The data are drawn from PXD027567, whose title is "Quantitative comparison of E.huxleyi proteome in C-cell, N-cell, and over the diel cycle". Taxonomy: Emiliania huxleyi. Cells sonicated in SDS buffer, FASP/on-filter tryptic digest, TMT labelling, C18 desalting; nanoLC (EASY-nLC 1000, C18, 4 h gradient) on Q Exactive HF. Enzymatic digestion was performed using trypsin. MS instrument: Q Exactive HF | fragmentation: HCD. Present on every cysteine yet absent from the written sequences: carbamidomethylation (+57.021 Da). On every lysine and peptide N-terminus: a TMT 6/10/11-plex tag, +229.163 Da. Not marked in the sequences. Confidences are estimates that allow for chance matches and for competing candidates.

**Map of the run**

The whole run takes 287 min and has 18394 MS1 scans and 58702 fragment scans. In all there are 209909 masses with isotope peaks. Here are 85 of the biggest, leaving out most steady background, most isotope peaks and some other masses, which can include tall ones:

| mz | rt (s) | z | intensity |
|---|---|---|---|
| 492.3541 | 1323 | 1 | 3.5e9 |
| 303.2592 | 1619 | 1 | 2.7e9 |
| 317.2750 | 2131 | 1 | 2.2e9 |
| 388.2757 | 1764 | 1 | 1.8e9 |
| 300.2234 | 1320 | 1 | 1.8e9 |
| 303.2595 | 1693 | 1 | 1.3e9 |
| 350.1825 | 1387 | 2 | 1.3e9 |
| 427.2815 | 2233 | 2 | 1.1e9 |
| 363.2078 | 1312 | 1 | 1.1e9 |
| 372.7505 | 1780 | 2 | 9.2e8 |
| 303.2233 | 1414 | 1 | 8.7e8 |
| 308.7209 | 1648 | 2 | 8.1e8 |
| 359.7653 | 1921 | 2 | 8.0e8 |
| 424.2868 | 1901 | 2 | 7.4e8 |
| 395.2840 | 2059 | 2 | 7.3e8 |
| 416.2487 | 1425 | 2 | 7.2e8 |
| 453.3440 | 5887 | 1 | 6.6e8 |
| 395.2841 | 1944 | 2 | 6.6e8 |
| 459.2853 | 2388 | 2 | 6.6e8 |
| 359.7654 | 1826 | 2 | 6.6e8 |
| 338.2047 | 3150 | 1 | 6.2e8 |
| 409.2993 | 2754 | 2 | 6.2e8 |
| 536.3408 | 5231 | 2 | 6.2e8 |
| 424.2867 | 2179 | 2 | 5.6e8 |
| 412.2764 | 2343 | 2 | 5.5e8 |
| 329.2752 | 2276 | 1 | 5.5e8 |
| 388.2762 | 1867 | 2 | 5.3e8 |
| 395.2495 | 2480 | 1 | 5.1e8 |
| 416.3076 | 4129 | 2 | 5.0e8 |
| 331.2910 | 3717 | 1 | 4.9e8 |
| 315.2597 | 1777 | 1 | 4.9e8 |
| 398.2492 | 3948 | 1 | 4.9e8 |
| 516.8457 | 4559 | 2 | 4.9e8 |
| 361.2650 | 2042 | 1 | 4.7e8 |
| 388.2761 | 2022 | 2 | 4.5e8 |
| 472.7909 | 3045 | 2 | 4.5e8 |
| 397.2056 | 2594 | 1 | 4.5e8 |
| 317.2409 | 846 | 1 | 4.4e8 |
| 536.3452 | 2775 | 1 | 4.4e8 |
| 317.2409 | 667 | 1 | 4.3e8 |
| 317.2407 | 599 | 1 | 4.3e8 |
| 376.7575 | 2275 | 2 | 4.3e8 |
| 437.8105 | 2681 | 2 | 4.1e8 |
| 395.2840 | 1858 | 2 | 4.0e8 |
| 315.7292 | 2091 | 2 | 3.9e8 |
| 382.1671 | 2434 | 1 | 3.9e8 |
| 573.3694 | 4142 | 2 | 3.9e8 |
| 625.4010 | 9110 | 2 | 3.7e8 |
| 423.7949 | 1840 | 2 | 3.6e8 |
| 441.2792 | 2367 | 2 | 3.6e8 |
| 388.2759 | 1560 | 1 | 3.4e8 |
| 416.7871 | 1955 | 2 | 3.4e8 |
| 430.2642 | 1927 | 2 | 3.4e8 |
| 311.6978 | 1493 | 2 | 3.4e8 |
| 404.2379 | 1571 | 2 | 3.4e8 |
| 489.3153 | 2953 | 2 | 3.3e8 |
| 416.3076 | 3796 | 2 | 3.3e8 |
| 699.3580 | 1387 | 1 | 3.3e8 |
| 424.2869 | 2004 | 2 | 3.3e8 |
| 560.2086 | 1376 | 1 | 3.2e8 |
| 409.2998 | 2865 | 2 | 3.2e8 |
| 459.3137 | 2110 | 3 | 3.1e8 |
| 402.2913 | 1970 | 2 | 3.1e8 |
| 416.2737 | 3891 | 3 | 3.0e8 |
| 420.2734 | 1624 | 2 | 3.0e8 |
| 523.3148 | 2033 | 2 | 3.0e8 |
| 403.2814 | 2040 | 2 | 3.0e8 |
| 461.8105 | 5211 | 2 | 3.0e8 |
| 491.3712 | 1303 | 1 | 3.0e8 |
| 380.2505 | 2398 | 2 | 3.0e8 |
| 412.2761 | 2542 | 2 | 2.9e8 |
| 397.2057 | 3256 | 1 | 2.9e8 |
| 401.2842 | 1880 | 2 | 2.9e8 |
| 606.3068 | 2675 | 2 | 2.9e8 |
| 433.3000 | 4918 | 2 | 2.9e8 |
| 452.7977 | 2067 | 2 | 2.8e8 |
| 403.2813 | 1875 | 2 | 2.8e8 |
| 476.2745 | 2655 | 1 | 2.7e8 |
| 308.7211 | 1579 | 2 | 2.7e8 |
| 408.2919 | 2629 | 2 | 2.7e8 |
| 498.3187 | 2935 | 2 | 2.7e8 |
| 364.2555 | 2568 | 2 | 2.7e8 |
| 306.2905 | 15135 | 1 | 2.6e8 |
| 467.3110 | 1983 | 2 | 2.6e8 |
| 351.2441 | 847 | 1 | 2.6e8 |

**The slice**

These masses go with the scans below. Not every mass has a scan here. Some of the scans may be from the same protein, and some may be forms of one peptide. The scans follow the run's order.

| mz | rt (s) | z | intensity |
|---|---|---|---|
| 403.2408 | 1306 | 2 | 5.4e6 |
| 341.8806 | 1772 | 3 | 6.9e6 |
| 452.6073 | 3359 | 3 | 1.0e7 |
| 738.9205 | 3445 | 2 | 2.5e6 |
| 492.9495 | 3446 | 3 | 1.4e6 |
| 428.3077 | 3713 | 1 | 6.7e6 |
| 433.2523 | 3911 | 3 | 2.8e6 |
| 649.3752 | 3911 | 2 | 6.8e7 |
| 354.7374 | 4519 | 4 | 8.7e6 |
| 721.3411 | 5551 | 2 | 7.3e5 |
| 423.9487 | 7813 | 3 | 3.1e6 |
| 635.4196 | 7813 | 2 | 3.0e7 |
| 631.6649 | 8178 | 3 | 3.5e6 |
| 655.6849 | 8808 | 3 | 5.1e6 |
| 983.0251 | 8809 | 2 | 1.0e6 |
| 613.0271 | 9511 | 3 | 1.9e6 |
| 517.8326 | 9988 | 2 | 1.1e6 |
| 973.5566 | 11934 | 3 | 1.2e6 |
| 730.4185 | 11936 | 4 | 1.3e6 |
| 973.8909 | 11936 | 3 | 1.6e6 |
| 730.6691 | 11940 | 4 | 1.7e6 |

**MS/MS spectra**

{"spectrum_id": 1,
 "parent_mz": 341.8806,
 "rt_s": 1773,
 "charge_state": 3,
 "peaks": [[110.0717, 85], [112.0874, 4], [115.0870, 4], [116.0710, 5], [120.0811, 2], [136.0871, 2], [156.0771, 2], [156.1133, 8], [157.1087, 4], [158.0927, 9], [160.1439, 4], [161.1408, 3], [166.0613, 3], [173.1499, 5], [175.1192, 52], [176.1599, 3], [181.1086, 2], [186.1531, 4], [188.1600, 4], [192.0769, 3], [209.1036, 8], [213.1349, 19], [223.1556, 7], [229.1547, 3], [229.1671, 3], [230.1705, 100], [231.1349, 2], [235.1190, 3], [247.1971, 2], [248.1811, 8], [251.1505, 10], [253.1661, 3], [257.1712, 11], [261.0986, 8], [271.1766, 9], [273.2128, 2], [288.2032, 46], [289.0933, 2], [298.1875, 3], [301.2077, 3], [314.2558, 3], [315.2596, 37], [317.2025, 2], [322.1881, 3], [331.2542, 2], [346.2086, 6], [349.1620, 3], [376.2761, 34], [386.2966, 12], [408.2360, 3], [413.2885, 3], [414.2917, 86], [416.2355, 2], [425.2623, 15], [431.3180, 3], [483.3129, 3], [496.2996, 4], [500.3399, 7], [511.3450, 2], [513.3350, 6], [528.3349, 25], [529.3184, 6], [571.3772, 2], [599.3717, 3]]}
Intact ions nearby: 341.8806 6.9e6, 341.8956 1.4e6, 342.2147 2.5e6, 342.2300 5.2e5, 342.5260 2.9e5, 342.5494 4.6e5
Interpretation: IANAHLR [0.65]
Source protein: Ribosomal protein (EMIHUDRAFT_413744, R1DNF7), if the peptide is right
Ions assigned:
| m/z | ion |
|---|---|
| 110.07 | immonium H |
| 112.09 | immonium R-NH3 |
| 157.11 | y1-H2O+ |
| 158.09 | y1-NH3+ |
| 175.12 | y1+ |
| 181.11 | AH-CO internal |
| 209.10 | AH internal |
| 213.13 | y3++ |
| 223.16 | HL-CO internal |
| 230.17 | cleaved tag |
| 251.15 | HL internal |
| 271.18 | y2-NH3+ |
| 288.20 | y2+ |
| 315.26 | a1+ |
| 322.19 | AHL internal |
| 386.30 | a2+ |
| 408.24 | y3-NH3+ |
| 414.29 | b2+ |
| 425.26 | y3+ |
| 496.30 | y4+ |
| 500.34 | a3+ |
| 528.33 | b3+ |
| 571.38 | a4+ |
| 599.37 | b4+ |

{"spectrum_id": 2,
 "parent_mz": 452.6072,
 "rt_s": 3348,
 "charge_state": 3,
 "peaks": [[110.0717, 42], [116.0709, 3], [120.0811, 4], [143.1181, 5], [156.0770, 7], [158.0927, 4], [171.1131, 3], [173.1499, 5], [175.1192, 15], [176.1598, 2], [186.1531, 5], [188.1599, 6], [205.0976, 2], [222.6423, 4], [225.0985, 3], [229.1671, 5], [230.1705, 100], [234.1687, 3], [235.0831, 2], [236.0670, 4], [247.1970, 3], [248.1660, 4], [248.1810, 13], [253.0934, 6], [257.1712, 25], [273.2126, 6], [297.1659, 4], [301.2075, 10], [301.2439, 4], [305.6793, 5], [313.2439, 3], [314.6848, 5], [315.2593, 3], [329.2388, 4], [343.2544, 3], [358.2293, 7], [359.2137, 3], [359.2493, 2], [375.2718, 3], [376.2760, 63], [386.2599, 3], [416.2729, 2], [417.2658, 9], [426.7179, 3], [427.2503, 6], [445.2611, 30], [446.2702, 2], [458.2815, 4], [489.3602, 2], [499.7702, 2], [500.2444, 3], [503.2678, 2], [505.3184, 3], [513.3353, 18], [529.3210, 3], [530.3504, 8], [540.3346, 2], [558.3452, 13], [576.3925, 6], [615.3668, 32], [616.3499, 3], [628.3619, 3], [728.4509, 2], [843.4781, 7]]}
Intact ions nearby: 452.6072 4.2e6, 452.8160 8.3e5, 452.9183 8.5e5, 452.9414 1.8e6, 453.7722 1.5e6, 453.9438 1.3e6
Interpretation: AGSLGLDHK [0.99]
Source protein: Ribosomal protein (EMIHUDRAFT_413744, R1DNF7)
Ions assigned:
| m/z | ion |
|---|---|
| 110.07 | immonium H |
| 143.12 | LG-CO internal |
| 171.11 | LG internal |
| 225.10 | DH-CO internal |
| 230.17 | cleaved tag |
| 253.09 | DH internal |
| 257.17 | y2++ |
| 273.21 | a1+ |
| 301.21 | b1+ |
| 305.68 | y3-H2O++ |
| 314.68 | y3++ |
| 358.23 | b2+ |
| 359.25 | y1-NH3+ |
| 376.28 | y1+ |
| 417.27 | a3+ |
| 427.25 | b3-H2O+ |
| 445.26 | b3+ |
| 513.34 | y2+ |
| 530.35 | a4+ |
| 540.33 | b4-H2O+ |
| 558.35 | b4+ |
| 615.37 | b5+ |
| 628.36 | y3+ |
| 728.45 | b6+ |
| 843.48 | b7+ |

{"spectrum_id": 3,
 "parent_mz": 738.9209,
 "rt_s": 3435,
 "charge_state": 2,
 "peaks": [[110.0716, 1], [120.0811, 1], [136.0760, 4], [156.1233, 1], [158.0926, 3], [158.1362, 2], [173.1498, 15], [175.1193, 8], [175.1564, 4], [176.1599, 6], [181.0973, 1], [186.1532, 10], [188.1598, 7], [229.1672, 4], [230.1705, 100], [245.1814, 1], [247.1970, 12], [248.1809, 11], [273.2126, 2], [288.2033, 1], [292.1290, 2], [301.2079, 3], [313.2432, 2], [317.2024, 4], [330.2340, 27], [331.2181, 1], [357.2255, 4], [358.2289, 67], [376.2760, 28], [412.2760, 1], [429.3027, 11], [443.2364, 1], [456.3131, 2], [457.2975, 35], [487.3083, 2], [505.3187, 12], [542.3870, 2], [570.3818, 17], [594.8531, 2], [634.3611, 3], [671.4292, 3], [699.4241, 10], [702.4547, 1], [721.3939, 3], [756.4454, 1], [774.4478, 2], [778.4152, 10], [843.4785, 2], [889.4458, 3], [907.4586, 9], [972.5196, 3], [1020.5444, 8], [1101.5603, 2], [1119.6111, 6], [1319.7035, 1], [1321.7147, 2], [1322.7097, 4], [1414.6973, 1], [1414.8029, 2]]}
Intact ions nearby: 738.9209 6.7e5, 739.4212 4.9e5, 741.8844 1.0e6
Interpretation: QVLEGSEEK [0.99]
Source protein: Ribosomal protein (EMIHUDRAFT_413744, R1DNF7)
Ions assigned:
| m/z | ion |
|---|---|
| 230.17 | cleaved tag |
| 330.23 | a1+ |
| 358.23 | b1+ |
| 376.28 | y1+ |
| 429.30 | a2+ |
| 457.30 | b2+ |
| 487.31 | y2-H2O+ |
| 505.32 | y2+ |
| 542.39 | a3+ |
| 570.38 | b3+ |
| 634.36 | y3+ |
| 671.43 | a4+ |
| 699.42 | b4+ |
| 721.39 | y4+ |
| 756.45 | b5+ |
| 778.42 | y5+ |
| 843.48 | b6+ |
| 889.45 | y6-H2O+ |
| 907.46 | y6+ |
| 972.52 | b7+ |
| 1020.54 | y7+ |
| 1101.56 | b8+ |
| 1119.61 | y8+ |

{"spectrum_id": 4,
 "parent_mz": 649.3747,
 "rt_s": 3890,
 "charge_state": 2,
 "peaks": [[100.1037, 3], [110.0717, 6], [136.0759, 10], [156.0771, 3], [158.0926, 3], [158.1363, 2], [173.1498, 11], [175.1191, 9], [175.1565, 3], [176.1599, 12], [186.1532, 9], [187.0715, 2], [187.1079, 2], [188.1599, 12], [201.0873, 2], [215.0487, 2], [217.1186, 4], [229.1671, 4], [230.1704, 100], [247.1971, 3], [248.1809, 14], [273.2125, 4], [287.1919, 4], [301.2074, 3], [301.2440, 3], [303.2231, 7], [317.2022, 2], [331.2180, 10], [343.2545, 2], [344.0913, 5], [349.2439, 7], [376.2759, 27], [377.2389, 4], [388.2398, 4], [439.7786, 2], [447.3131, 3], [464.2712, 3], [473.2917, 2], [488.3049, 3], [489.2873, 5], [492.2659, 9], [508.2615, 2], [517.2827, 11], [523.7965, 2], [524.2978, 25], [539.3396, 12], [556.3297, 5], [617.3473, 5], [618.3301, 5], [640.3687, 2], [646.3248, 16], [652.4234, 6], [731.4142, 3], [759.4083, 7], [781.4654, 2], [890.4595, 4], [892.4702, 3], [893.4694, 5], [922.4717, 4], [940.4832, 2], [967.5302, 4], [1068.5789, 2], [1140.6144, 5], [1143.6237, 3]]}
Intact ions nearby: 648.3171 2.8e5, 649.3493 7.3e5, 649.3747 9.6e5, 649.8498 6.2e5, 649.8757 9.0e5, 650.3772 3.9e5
Interpretation: TGEELYK [0.99]
Source protein: J domain-containing protein (EHUX00137_LOCUS42627, A0A7S3X2Z6)
Ions assigned:
| m/z | ion |
|---|---|
| 136.08 | immonium Y |
| 230.17 | cleaved tag |
| 303.22 | a1+ |
| 331.22 | b1+ |
| 376.28 | y1+ |
| 388.24 | b2+ |
| 489.29 | a3+ |
| 517.28 | b3+ |
| 539.34 | y2+ |
| 618.33 | a4+ |
| 640.37 | precursor-H2O++ |
| 646.32 | b4+ |
| 652.42 | y3+ |
| 731.41 | a5+ |
| 759.41 | b5+ |
| 781.47 | y4+ |
| 922.47 | b6+ |
| 967.53 | y6+ |

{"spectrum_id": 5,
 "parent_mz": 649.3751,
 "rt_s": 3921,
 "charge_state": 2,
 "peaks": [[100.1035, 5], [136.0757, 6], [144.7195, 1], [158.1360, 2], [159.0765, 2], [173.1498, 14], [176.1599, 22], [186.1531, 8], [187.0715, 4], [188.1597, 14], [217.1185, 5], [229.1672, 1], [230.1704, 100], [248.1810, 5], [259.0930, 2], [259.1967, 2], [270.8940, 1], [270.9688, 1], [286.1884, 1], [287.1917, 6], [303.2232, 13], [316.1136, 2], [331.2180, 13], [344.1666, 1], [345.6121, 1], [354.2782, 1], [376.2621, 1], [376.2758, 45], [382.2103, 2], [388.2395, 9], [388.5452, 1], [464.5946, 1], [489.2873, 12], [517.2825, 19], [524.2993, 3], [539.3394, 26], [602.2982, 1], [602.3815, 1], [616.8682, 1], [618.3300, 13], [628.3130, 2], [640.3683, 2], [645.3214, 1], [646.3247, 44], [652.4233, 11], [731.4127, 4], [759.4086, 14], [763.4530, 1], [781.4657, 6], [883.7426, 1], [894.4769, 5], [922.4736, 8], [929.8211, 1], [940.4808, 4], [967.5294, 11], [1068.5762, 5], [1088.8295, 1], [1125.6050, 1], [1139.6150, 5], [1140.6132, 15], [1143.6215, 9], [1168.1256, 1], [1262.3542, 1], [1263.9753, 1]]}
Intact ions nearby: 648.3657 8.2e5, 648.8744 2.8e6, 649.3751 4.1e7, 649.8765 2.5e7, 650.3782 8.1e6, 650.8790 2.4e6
The same precursor as scan 4. The peaks in common include that scan's b4+, b5+, b6+, y1+, y2+, y3+, y4+ and y6+.
Interpretation: TGEELYK [0.99]
Source protein: J domain-containing protein (EHUX00137_LOCUS42627, A0A7S3X2Z6)
Ions assigned:
| m/z | ion |
|---|---|
| 136.08 | immonium Y |
| 159.08 | GE-CO internal |
| 187.07 | GE internal |
| 230.17 | cleaved tag |
| 259.09 | EE internal |
| 303.22 | a1+ |
| 316.11 | GEE internal |
| 331.22 | b1+ |
| 376.28 | y1+ |
| 388.24 | b2+ |
| 489.29 | a3+ |
| 517.28 | b3+ |
| 539.34 | y2+ |
| 618.33 | a4+ |
| 628.31 | b4-H2O+ |
| 640.37 | precursor-H2O++ |
| 646.32 | b4+ |
| 652.42 | y3+ |
| 731.41 | a5+ |
| 759.41 | b5+ |
| 763.45 | y4-H2O+ |
| 781.47 | y4+ |
| 894.48 | a6+ |
| 922.47 | b6+ |
| 967.53 | y6+ |

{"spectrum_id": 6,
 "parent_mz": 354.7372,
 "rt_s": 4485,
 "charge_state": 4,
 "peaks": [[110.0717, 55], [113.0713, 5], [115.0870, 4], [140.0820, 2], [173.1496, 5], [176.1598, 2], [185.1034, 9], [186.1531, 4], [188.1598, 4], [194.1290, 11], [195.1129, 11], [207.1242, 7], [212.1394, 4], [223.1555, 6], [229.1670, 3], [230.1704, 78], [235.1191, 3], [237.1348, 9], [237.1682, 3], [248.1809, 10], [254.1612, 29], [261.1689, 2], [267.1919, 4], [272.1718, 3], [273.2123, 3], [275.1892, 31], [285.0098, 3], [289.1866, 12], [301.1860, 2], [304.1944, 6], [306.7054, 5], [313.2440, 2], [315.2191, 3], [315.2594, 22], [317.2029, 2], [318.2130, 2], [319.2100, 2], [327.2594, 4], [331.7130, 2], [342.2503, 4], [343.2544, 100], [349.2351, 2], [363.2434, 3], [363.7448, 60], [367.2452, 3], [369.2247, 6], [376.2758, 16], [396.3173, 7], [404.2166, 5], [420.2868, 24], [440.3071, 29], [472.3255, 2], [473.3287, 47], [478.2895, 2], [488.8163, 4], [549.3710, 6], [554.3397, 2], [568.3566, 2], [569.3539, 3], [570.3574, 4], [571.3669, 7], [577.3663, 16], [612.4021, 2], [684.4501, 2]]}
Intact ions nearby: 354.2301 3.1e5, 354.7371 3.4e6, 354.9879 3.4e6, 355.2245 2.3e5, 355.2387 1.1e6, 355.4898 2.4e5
Interpretation: LPHIPRPK [0.99]
Source protein: Ribosomal protein (EMIHUDRAFT_413744, R1DNF7)
Ions assigned:
| m/z | ion |
|---|---|
| 110.07 | immonium H |
| 207.12 | PH-CO internal |
| 230.17 | cleaved tag |
| 235.12 | PH internal |
| 237.17 | y2++ |
| 254.16 | PR internal |
| 289.19 | b3++ |
| 306.71 | y3-NH3++ |
| 315.22 | y3++ |
| 315.26 | a1+ |
| 343.25 | b1+ |
| 363.74 | y4++ |
| 367.25 | IPR internal |
| 376.28 | y1+ |
| 420.29 | y5++ |
| 440.31 | b2+ |
| 473.33 | y2+ |
| 488.82 | y6++ |
| 549.37 | a3+ |
| 577.37 | b3+ |
| 612.40 | y3-NH3+ |

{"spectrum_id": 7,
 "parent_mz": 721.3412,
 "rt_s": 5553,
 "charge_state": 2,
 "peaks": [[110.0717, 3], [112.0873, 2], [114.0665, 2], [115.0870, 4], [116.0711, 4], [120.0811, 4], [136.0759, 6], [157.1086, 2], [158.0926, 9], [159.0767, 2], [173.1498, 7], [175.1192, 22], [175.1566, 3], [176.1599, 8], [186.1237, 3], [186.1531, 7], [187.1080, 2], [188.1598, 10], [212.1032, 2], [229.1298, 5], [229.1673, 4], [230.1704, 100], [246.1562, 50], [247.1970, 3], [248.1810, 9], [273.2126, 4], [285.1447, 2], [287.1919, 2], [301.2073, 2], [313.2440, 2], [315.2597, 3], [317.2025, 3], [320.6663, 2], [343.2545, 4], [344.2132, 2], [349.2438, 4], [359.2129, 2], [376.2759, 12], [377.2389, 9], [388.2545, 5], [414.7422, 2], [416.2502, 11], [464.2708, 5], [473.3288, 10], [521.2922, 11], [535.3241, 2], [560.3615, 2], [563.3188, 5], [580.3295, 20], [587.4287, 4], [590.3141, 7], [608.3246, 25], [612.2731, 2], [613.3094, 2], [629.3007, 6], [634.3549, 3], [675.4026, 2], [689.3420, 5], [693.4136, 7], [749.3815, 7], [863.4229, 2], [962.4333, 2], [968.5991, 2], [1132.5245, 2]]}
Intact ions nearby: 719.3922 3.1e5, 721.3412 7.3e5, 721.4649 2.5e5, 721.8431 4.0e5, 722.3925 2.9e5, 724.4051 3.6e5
Interpretation: WFADNM[Oxidation]ADAR [0.90]
Source protein: AB hydrolase-1 domain-containing protein (EHUX00137_LOCUS37109, A0A7S3TEL7)
Ions assigned:
| m/z | ion |
|---|---|
| 112.09 | immonium R-NH3 |
| 120.08 | immonium F |
| 157.11 | y1-H2O+ |
| 158.09 | y1-NH3+ |
| 175.12 | y1+ |
| 229.13 | y2-NH3+ |
| 230.17 | cleaved tag |
| 246.16 | y2+ |
| 388.25 | a1+ |
| 416.25 | b1+ |
| 535.32 | a2+ |
| 563.32 | b2+ |
| 629.30 | y6-CH4SO+ |
| 634.35 | b3+ |
| 689.34 | precursor-CH4SO++ |
| 749.38 | b4+ |
| 863.42 | b5+ |
| 962.43 | y9-CH4SO+ |
| 1132.52 | b8-CH4SO+ |

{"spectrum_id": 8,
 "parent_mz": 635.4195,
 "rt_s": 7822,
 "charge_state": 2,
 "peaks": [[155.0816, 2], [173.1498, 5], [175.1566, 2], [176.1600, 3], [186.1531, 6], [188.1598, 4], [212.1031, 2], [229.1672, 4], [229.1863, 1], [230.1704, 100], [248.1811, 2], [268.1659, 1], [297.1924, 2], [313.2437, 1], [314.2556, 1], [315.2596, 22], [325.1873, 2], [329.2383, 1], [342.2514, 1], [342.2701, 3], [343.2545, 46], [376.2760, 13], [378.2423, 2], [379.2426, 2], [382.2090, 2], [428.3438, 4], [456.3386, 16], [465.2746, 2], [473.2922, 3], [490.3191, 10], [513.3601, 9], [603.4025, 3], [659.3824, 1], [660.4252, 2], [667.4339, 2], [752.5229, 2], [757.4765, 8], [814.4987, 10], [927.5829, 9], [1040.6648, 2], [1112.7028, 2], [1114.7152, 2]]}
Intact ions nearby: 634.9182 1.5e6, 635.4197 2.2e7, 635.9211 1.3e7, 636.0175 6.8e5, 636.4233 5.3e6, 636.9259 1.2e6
Interpretation: LLGPGLNK [0.99]
Source protein: Ribosomal protein (EMIHUDRAFT_413744, R1DNF7)
Ions assigned:
| m/z | ion |
|---|---|
| 155.08 | GP internal |
| 212.10 | GPG internal |
| 230.17 | cleaved tag |
| 268.17 | LGP internal |
| 315.26 | a1+ |
| 325.19 | LGPG internal |
| 343.25 | b1+ |
| 376.28 | y1+ |
| 379.24 | y5++ |
| 382.21 | PGLN internal |
| 428.34 | a2+ |
| 456.34 | b2+ |
| 473.29 | y2-NH3+ |
| 490.32 | y2+ |
| 513.36 | b3+ |
| 603.40 | y3+ |
| 660.43 | y4+ |
| 667.43 | b5+ |
| 757.48 | y5+ |
| 814.50 | y6+ |
| 927.58 | y7+ |

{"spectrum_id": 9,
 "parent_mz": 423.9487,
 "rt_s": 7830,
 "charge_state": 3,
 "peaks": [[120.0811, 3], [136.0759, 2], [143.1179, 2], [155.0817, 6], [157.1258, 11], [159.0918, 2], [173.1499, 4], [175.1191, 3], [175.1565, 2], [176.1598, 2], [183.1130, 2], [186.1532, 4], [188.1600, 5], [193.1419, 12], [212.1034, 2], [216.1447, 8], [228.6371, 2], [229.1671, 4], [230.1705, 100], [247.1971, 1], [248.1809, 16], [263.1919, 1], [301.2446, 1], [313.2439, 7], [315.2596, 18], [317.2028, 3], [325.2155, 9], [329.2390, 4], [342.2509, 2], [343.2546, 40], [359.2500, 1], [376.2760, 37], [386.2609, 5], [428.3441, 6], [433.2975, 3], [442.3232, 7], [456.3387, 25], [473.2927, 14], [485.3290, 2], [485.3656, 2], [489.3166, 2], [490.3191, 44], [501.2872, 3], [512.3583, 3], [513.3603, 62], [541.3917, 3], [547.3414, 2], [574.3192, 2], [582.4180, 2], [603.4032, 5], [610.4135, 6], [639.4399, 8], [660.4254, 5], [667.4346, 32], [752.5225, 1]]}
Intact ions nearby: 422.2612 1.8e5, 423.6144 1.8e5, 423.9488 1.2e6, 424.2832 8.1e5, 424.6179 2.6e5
The same neutral mass as scan 8, in a different charge state and at about the same time. Recurring here: that scan's b1+, b2+, b3+, b5+, y1+, y2+, y3+ and y4+.
Interpretation: LLGPGLNK [0.99]
Source protein: Ribosomal protein (EMIHUDRAFT_413744, R1DNF7)
Ions assigned:
| m/z | ion |
|---|---|
| 155.08 | GP internal |
| 212.10 | GPG internal |
| 230.17 | cleaved tag |
| 315.26 | a1+ |
| 343.25 | b1+ |
| 359.25 | y1-NH3+ |
| 376.28 | y1+ |
| 428.34 | a2+ |
| 456.34 | b2+ |
| 473.29 | y2-NH3+ |
| 485.37 | a3+ |
| 490.32 | y2+ |
| 513.36 | b3+ |
| 582.42 | a4+ |
| 603.40 | y3+ |
| 610.41 | b4+ |
| 639.44 | a5+ |
| 660.43 | y4+ |
| 667.43 | b5+ |

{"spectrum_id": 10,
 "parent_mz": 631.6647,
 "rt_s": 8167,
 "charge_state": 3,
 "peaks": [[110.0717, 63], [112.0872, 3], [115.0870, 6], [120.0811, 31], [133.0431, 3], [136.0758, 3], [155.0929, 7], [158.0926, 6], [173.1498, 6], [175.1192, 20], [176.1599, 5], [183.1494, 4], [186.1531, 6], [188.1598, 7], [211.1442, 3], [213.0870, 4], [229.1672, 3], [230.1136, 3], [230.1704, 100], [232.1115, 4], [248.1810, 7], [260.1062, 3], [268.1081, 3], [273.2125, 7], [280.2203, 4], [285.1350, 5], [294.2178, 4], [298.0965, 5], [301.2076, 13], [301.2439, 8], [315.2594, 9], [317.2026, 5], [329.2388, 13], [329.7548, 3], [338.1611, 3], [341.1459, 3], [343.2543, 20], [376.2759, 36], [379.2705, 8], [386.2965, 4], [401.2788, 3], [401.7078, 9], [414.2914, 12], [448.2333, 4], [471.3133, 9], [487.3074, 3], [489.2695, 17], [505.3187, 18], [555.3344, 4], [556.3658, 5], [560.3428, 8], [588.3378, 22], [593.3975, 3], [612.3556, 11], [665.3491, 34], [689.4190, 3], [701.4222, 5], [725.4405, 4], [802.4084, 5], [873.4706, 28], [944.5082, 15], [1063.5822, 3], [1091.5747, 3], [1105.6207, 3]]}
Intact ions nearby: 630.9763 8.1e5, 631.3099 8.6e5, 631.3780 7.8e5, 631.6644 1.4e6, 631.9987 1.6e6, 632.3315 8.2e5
Interpretation: VCVLGDAFHCEK [0.99]
Source protein: Ribosomal protein (EMIHUDRAFT_413744, R1DNF7)
Ions assigned:
| m/z | ion |
|---|---|
| 110.07 | immonium H |
| 120.08 | immonium F |
| 133.04 | immonium C(cam) |
| 230.17 | cleaved tag |
| 232.11 | CV-CO internal |
| 260.11 | CV internal |
| 285.14 | FH internal |
| 298.10 | HC internal |
| 301.24 | a1+ |
| 329.24 | b1+ |
| 376.28 | y1+ |
| 401.71 | y4++ |
| 487.31 | y2-H2O+ |
| 489.27 | b2+ |
| 505.32 | y2+ |
| 560.34 | a3+ |
| 588.34 | b3+ |
| 665.35 | y3+ |
| 701.42 | b4+ |
| 802.41 | y4+ |
| 873.47 | b6+ |
| 944.51 | b7+ |
| 1063.58 | a8+ |
| 1091.57 | b8+ |

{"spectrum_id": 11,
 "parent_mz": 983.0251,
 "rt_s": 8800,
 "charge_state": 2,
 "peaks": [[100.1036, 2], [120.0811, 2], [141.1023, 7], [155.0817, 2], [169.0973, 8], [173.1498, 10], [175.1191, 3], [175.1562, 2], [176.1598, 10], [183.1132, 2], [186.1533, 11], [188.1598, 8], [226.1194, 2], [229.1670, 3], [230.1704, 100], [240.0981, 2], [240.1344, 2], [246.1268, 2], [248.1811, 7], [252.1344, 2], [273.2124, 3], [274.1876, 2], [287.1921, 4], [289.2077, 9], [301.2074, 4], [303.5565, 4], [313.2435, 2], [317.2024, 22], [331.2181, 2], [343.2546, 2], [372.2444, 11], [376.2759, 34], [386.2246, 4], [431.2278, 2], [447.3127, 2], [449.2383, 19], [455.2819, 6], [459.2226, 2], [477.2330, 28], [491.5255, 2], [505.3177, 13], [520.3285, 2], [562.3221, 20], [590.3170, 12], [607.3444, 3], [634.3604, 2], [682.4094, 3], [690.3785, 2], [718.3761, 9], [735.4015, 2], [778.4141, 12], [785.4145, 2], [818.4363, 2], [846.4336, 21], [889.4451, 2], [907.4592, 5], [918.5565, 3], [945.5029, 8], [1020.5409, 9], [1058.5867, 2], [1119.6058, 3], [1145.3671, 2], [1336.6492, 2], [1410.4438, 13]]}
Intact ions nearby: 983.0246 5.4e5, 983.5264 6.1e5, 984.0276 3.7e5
Relative to scan 3, the neutral mass is about 488.21 Da heavier. Shared peaks include scan 3's y1+, y2+, y3+, y5+, y6+, y7+ and y8+. Shifted by that mass: that scan's b1+ to 846.43 (b5+ here), b2+ to 945.50 (b6+ here), b3+ to 1058.59 (b7+ here).
Interpretation: SCIQQVLEGSEEK [0.99]
Source protein: Ribosomal protein (EMIHUDRAFT_413744, R1DNF7)
Ions assigned:
| m/z | ion |
|---|---|
| 230.17 | cleaved tag |
| 289.21 | a1+ |
| 317.20 | b1+ |
| 376.28 | y1+ |
| 449.24 | a2+ |
| 459.22 | b2-H2O+ |
| 477.23 | b2+ |
| 505.32 | y2+ |
| 562.32 | a3+ |
| 590.32 | b3+ |
| 634.36 | y3+ |
| 690.38 | a4+ |
| 718.38 | b4+ |
| 778.41 | y5+ |
| 818.44 | a5+ |
| 846.43 | b5+ |
| 889.45 | y6-H2O+ |
| 907.46 | y6+ |
| 945.50 | b6+ |
| 1020.54 | y7+ |
| 1058.59 | b7+ |
| 1119.61 | y8+ |

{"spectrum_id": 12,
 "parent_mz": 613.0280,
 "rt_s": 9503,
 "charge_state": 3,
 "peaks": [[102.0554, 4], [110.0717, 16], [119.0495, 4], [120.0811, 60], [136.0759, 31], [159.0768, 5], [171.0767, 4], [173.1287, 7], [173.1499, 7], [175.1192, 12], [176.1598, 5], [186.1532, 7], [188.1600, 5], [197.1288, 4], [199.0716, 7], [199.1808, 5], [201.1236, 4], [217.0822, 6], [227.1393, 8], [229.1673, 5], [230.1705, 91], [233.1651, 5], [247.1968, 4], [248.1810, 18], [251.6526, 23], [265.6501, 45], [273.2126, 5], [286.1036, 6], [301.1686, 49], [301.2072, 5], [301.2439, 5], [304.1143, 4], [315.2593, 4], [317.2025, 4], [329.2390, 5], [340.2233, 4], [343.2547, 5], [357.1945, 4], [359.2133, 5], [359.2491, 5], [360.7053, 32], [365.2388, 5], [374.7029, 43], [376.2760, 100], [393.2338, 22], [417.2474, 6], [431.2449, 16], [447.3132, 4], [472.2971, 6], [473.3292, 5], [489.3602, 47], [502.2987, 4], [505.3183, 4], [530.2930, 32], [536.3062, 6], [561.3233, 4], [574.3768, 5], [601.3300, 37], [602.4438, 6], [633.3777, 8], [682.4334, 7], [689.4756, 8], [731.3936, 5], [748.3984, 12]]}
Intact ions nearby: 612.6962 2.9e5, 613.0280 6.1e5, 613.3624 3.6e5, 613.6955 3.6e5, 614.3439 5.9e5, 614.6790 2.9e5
Interpretation: YHAFLASESLIK [0.99]
Source protein: Ribosomal protein (EMIHUDRAFT_413744, R1DNF7)
Ions assigned:
| m/z | ion |
|---|---|
| 102.06 | immonium E |
| 110.07 | immonium H |
| 120.08 | immonium F |
| 136.08 | immonium Y |
| 159.08 | AS internal |
| 173.13 | SL-CO internal |
| 199.07 | SE-H2O internal |
| 201.12 | SL internal |
| 217.08 | SE internal |
| 230.17 | cleaved tag |
| 265.65 | b2++ |
| 286.10 | SES-H2O internal |
| 301.17 | b3++ |
| 304.11 | SES internal |
| 359.25 | y1-NH3+ |
| 365.24 | a1+ |
| 374.70 | b4++ |
| 376.28 | y1+ |
| 393.23 | b1+ |
| 431.24 | b5++ |
| 489.36 | y2+ |
| 502.30 | a2+ |
| 530.29 | b2+ |
| 601.33 | b3+ |
| 602.44 | y3+ |
| 689.48 | y4+ |
| 748.40 | b4+ |

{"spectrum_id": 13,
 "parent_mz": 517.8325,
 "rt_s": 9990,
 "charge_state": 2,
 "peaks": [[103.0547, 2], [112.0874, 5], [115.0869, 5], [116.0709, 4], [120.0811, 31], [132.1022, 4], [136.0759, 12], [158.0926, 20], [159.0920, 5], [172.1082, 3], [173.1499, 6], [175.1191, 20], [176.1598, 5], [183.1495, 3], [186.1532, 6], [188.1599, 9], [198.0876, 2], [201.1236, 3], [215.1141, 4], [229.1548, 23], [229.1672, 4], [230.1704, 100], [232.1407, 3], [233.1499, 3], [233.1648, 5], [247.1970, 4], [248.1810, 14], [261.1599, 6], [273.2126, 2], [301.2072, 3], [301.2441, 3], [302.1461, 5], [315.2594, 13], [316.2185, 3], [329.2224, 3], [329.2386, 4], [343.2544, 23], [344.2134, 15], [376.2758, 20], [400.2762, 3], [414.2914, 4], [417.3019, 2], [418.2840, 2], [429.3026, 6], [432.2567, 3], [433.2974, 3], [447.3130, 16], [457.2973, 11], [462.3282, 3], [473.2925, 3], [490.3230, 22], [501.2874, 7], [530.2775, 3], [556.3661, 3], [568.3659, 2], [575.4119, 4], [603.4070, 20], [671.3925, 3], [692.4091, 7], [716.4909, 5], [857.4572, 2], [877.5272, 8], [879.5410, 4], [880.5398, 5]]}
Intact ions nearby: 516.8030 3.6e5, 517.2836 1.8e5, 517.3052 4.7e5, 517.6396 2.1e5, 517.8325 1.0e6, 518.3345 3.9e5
Interpretation: LFLLGSR [0.45]
Source protein: Uncharacterized protein (EMIHUDRAFT_221854, R1B3R5), if the peptide is right
Ions assigned:
| m/z | ion |
|---|---|
| 112.09 | immonium R-NH3 |
| 120.08 | immonium F |
| 158.09 | y1-NH3+ |
| 175.12 | y1+ |
| 230.17 | cleaved tag |
| 302.15 | y3-NH3+ |
| 315.26 | a1+ |
| 343.25 | b1+ |
| 432.26 | y4+ |
| 462.33 | a2+ |
| 490.32 | b2+ |
| 575.41 | a3+ |
| 603.41 | b3+ |
| 692.41 | y6+ |
| 716.49 | b4+ |

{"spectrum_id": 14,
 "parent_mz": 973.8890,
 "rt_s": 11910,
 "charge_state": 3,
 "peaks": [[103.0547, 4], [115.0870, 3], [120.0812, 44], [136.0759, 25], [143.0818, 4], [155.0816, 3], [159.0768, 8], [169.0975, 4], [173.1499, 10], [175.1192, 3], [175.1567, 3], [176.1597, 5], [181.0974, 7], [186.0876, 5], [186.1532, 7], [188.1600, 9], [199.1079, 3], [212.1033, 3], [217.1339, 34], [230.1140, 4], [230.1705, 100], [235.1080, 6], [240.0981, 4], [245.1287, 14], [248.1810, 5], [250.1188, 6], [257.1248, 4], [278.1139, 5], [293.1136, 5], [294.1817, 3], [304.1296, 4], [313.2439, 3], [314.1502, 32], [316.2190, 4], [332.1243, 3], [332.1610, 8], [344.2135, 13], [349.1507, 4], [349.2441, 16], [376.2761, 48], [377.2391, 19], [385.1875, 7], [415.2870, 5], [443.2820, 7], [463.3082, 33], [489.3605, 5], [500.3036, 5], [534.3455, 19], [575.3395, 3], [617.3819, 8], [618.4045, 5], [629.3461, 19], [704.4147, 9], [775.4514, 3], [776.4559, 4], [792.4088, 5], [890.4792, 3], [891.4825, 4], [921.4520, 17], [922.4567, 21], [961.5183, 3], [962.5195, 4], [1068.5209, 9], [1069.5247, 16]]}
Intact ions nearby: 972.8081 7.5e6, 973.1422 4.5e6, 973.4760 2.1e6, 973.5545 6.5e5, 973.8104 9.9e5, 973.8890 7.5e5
Interpretation: FPTLVQQQEDLSNKVDEIK via the M+1 peak [0.55]
Source protein: Ribosomal protein (EMIHUDRAFT_413744, R1DNF7), if the peptide is right
Ions assigned:
| m/z | ion |
|---|---|
| 120.08 | immonium F |
| 230.17 | cleaved tag |
| 349.24 | a1+ |
| 376.28 | y1+ |
| 377.24 | b1+ |
| 489.36 | y2+ |
| 575.34 | b3+ |
| 618.40 | y3+ |

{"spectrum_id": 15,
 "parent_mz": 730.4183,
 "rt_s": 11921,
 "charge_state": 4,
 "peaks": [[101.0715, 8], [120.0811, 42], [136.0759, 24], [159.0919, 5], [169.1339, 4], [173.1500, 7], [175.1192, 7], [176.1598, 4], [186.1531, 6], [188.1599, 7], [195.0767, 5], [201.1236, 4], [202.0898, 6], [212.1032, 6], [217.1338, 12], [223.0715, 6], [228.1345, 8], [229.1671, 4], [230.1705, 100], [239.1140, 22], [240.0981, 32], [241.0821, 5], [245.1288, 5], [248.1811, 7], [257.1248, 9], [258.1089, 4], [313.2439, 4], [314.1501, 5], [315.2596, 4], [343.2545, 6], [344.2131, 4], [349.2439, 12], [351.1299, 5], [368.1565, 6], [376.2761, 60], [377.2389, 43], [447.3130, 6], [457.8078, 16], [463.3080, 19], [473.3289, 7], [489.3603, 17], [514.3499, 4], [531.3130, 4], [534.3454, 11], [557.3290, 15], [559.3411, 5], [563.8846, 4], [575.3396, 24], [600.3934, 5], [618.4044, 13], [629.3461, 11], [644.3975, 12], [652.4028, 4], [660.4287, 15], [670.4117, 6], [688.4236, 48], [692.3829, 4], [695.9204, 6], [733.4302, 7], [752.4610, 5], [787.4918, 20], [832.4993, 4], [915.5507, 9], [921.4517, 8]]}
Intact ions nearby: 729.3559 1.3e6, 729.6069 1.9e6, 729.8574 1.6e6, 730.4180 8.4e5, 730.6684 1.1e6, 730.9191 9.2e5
Interpretation: FPTLVQQQEDLSNKVDEIK [0.99]
Source protein: Ribosomal protein (EMIHUDRAFT_413744, R1DNF7)
Ions assigned:
| m/z | ion |
|---|---|
| 101.07 | immonium Q |
| 120.08 | immonium F |
| 201.12 | LS internal |
| 228.13 | VQ internal |
| 230.17 | cleaved tag |
| 240.10 | QE-H2O internal |
| 257.12 | QQ internal |
| 258.11 | QE internal |
| 349.24 | a1+ |
| 376.28 | y1+ |
| 377.24 | b1+ |
| 489.36 | y2+ |
| 557.33 | b3-H2O+ |
| 559.34 | SNK internal |
| 575.34 | b3+ |
| 600.39 | y3-H2O+ |
| 618.40 | y3+ |
| 652.40 | y7++ |
| 660.43 | a4+ |
| 670.41 | b4-H2O+ |
| 688.42 | b4+ |
| 695.92 | y8++ |
| 733.43 | y4+ |
| 752.46 | y9++ |
| 787.49 | b5+ |
| 832.50 | y5+ |
| 915.55 | b6+ |

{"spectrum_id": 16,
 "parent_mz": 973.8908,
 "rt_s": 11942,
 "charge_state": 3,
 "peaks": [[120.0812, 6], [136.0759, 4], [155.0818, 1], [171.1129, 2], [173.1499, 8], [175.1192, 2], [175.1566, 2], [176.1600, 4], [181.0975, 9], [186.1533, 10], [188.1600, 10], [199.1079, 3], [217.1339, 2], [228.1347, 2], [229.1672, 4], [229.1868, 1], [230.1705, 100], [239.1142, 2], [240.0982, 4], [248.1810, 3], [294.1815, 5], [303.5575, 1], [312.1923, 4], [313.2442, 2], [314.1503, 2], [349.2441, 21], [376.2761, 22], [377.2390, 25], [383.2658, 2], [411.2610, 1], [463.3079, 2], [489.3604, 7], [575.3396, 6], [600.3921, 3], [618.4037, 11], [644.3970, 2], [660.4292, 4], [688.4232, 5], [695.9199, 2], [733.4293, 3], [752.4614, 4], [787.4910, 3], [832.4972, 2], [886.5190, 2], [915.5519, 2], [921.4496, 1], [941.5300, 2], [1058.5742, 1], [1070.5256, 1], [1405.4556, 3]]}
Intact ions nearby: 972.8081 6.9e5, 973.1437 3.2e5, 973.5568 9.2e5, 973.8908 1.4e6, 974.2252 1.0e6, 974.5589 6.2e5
Interpretation: FPTLVQQQEDLSNKVDEIK via the M+1 peak [0.99]
Source protein: Ribosomal protein (EMIHUDRAFT_413744, R1DNF7)
Ions assigned:
| m/z | ion |
|---|---|
| 120.08 | immonium F |
| 230.17 | cleaved tag |
| 294.18 | PTL-H2O internal |
| 312.19 | PTL internal |
| 349.24 | a1+ |
| 376.28 | y1+ |
| 377.24 | b1+ |
| 411.26 | PTLV internal |
| 489.36 | y2+ |
| 575.34 | b3+ |
| 600.39 | y3-H2O+ |
| 618.40 | y3+ |
| 660.43 | a4+ |
| 688.42 | b4+ |
| 695.92 | y8++ |
| 733.43 | y4+ |
| 752.46 | y9++ |
| 787.49 | b5+ |
| 832.50 | y5+ |
| 915.55 | b6+ |

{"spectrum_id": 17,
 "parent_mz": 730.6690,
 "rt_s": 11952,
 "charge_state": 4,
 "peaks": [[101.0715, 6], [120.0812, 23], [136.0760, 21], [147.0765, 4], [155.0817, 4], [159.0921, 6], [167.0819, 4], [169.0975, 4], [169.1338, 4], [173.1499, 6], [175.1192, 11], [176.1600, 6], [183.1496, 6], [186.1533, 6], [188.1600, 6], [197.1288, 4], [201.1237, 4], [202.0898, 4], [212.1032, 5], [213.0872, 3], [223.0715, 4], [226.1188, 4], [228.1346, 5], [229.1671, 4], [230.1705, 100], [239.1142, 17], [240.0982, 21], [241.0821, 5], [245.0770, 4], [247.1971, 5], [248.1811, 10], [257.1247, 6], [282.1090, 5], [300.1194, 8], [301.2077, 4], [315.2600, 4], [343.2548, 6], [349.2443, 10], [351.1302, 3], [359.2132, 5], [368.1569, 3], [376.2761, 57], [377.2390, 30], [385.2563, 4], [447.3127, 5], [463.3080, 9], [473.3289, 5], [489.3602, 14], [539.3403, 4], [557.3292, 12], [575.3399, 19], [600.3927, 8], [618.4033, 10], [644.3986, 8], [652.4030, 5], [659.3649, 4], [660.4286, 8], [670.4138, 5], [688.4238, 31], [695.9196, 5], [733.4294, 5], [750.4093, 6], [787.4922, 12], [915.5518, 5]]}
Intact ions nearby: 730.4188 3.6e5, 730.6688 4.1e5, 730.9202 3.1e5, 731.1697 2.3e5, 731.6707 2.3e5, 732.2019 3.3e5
Interpretation: FPTLVQQQEDLSNKVDEIK via the M+1 peak [0.99]
Source protein: Ribosomal protein (EMIHUDRAFT_413744, R1DNF7)
Ions assigned:
| m/z | ion |
|---|---|
| 101.07 | immonium Q |
| 120.08 | immonium F |
| 230.17 | cleaved tag |
| 349.24 | a1+ |
| 376.28 | y1+ |
| 377.24 | b1+ |
| 489.36 | y2+ |
| 557.33 | b3-H2O+ |
| 575.34 | b3+ |
| 600.39 | y3-H2O+ |
| 618.40 | y3+ |
| 652.40 | y7++ |
| 660.43 | a4+ |
| 670.41 | b4-H2O+ |
| 688.42 | b4+ |
| 695.92 | y8++ |
| 733.43 | y4+ |
| 787.49 | b5+ |
| 915.55 | b6+ |

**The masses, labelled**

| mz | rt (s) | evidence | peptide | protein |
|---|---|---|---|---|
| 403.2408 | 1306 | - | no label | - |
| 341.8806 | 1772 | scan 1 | IANAHLR (uncertain) | Ribosomal protein (R1DNF7), if the peptide is right |
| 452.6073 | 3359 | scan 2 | AGSLGLDHK | Ribosomal protein (R1DNF7) |
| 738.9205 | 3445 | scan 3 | QVLEGSEEK | Ribosomal protein (R1DNF7) |
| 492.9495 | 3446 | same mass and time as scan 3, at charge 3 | QVLEGSEEK | Ribosomal protein (R1DNF7) |
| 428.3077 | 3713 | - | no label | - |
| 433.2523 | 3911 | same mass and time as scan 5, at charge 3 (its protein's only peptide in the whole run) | TGEELYK | J domain-containing protein (A0A7S3X2Z6) (rests on one peptide) |
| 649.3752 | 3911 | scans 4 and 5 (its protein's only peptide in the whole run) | TGEELYK | J domain-containing protein (A0A7S3X2Z6) (rests on one peptide) |
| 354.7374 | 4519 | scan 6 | LPHIPRPK | Ribosomal protein (R1DNF7) |
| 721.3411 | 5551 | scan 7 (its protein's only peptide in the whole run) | WFADNM[Oxidation]ADAR | AB hydrolase-1 domain-containing protein (A0A7S3TEL7) (rests on one peptide) |
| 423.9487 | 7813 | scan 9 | LLGPGLNK | Ribosomal protein (R1DNF7) |
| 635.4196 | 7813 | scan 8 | LLGPGLNK | Ribosomal protein (R1DNF7) |
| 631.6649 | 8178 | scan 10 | VCVLGDAFHCEK | Ribosomal protein (R1DNF7) |
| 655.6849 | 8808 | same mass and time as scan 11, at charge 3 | SCIQQVLEGSEEK | Ribosomal protein (R1DNF7) |
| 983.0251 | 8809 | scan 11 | SCIQQVLEGSEEK | Ribosomal protein (R1DNF7) |
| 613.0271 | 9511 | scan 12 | YHAFLASESLIK | Ribosomal protein (R1DNF7) |
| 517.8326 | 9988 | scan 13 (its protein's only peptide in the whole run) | LFLLGSR (only a guess) | Uncharacterized protein (R1B3R5), if the peptide is right (rests on one peptide) |
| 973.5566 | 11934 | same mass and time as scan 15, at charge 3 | FPTLVQQQEDLSNKVDEIK | Ribosomal protein (R1DNF7) |
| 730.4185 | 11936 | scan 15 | FPTLVQQQEDLSNKVDEIK | Ribosomal protein (R1DNF7) |
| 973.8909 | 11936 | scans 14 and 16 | FPTLVQQQEDLSNKVDEIK via the M+1 peak | Ribosomal protein (R1DNF7) |
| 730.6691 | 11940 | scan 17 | FPTLVQQQEDLSNKVDEIK via the M+1 peak | Ribosomal protein (R1DNF7) |

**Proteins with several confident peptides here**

- Scans 2, 3, 6, 8, 9, 10, 11, 12, 15, 16 and 17: 8 peptides of Ribosomal protein (EMIHUDRAFT_413744, R1DNF7). These scans cover residues 11-23, 54-61, 64-84, 106-117, 122-129 and 133-151 of its 216 residues. Scans 1 and 14 may belong here too.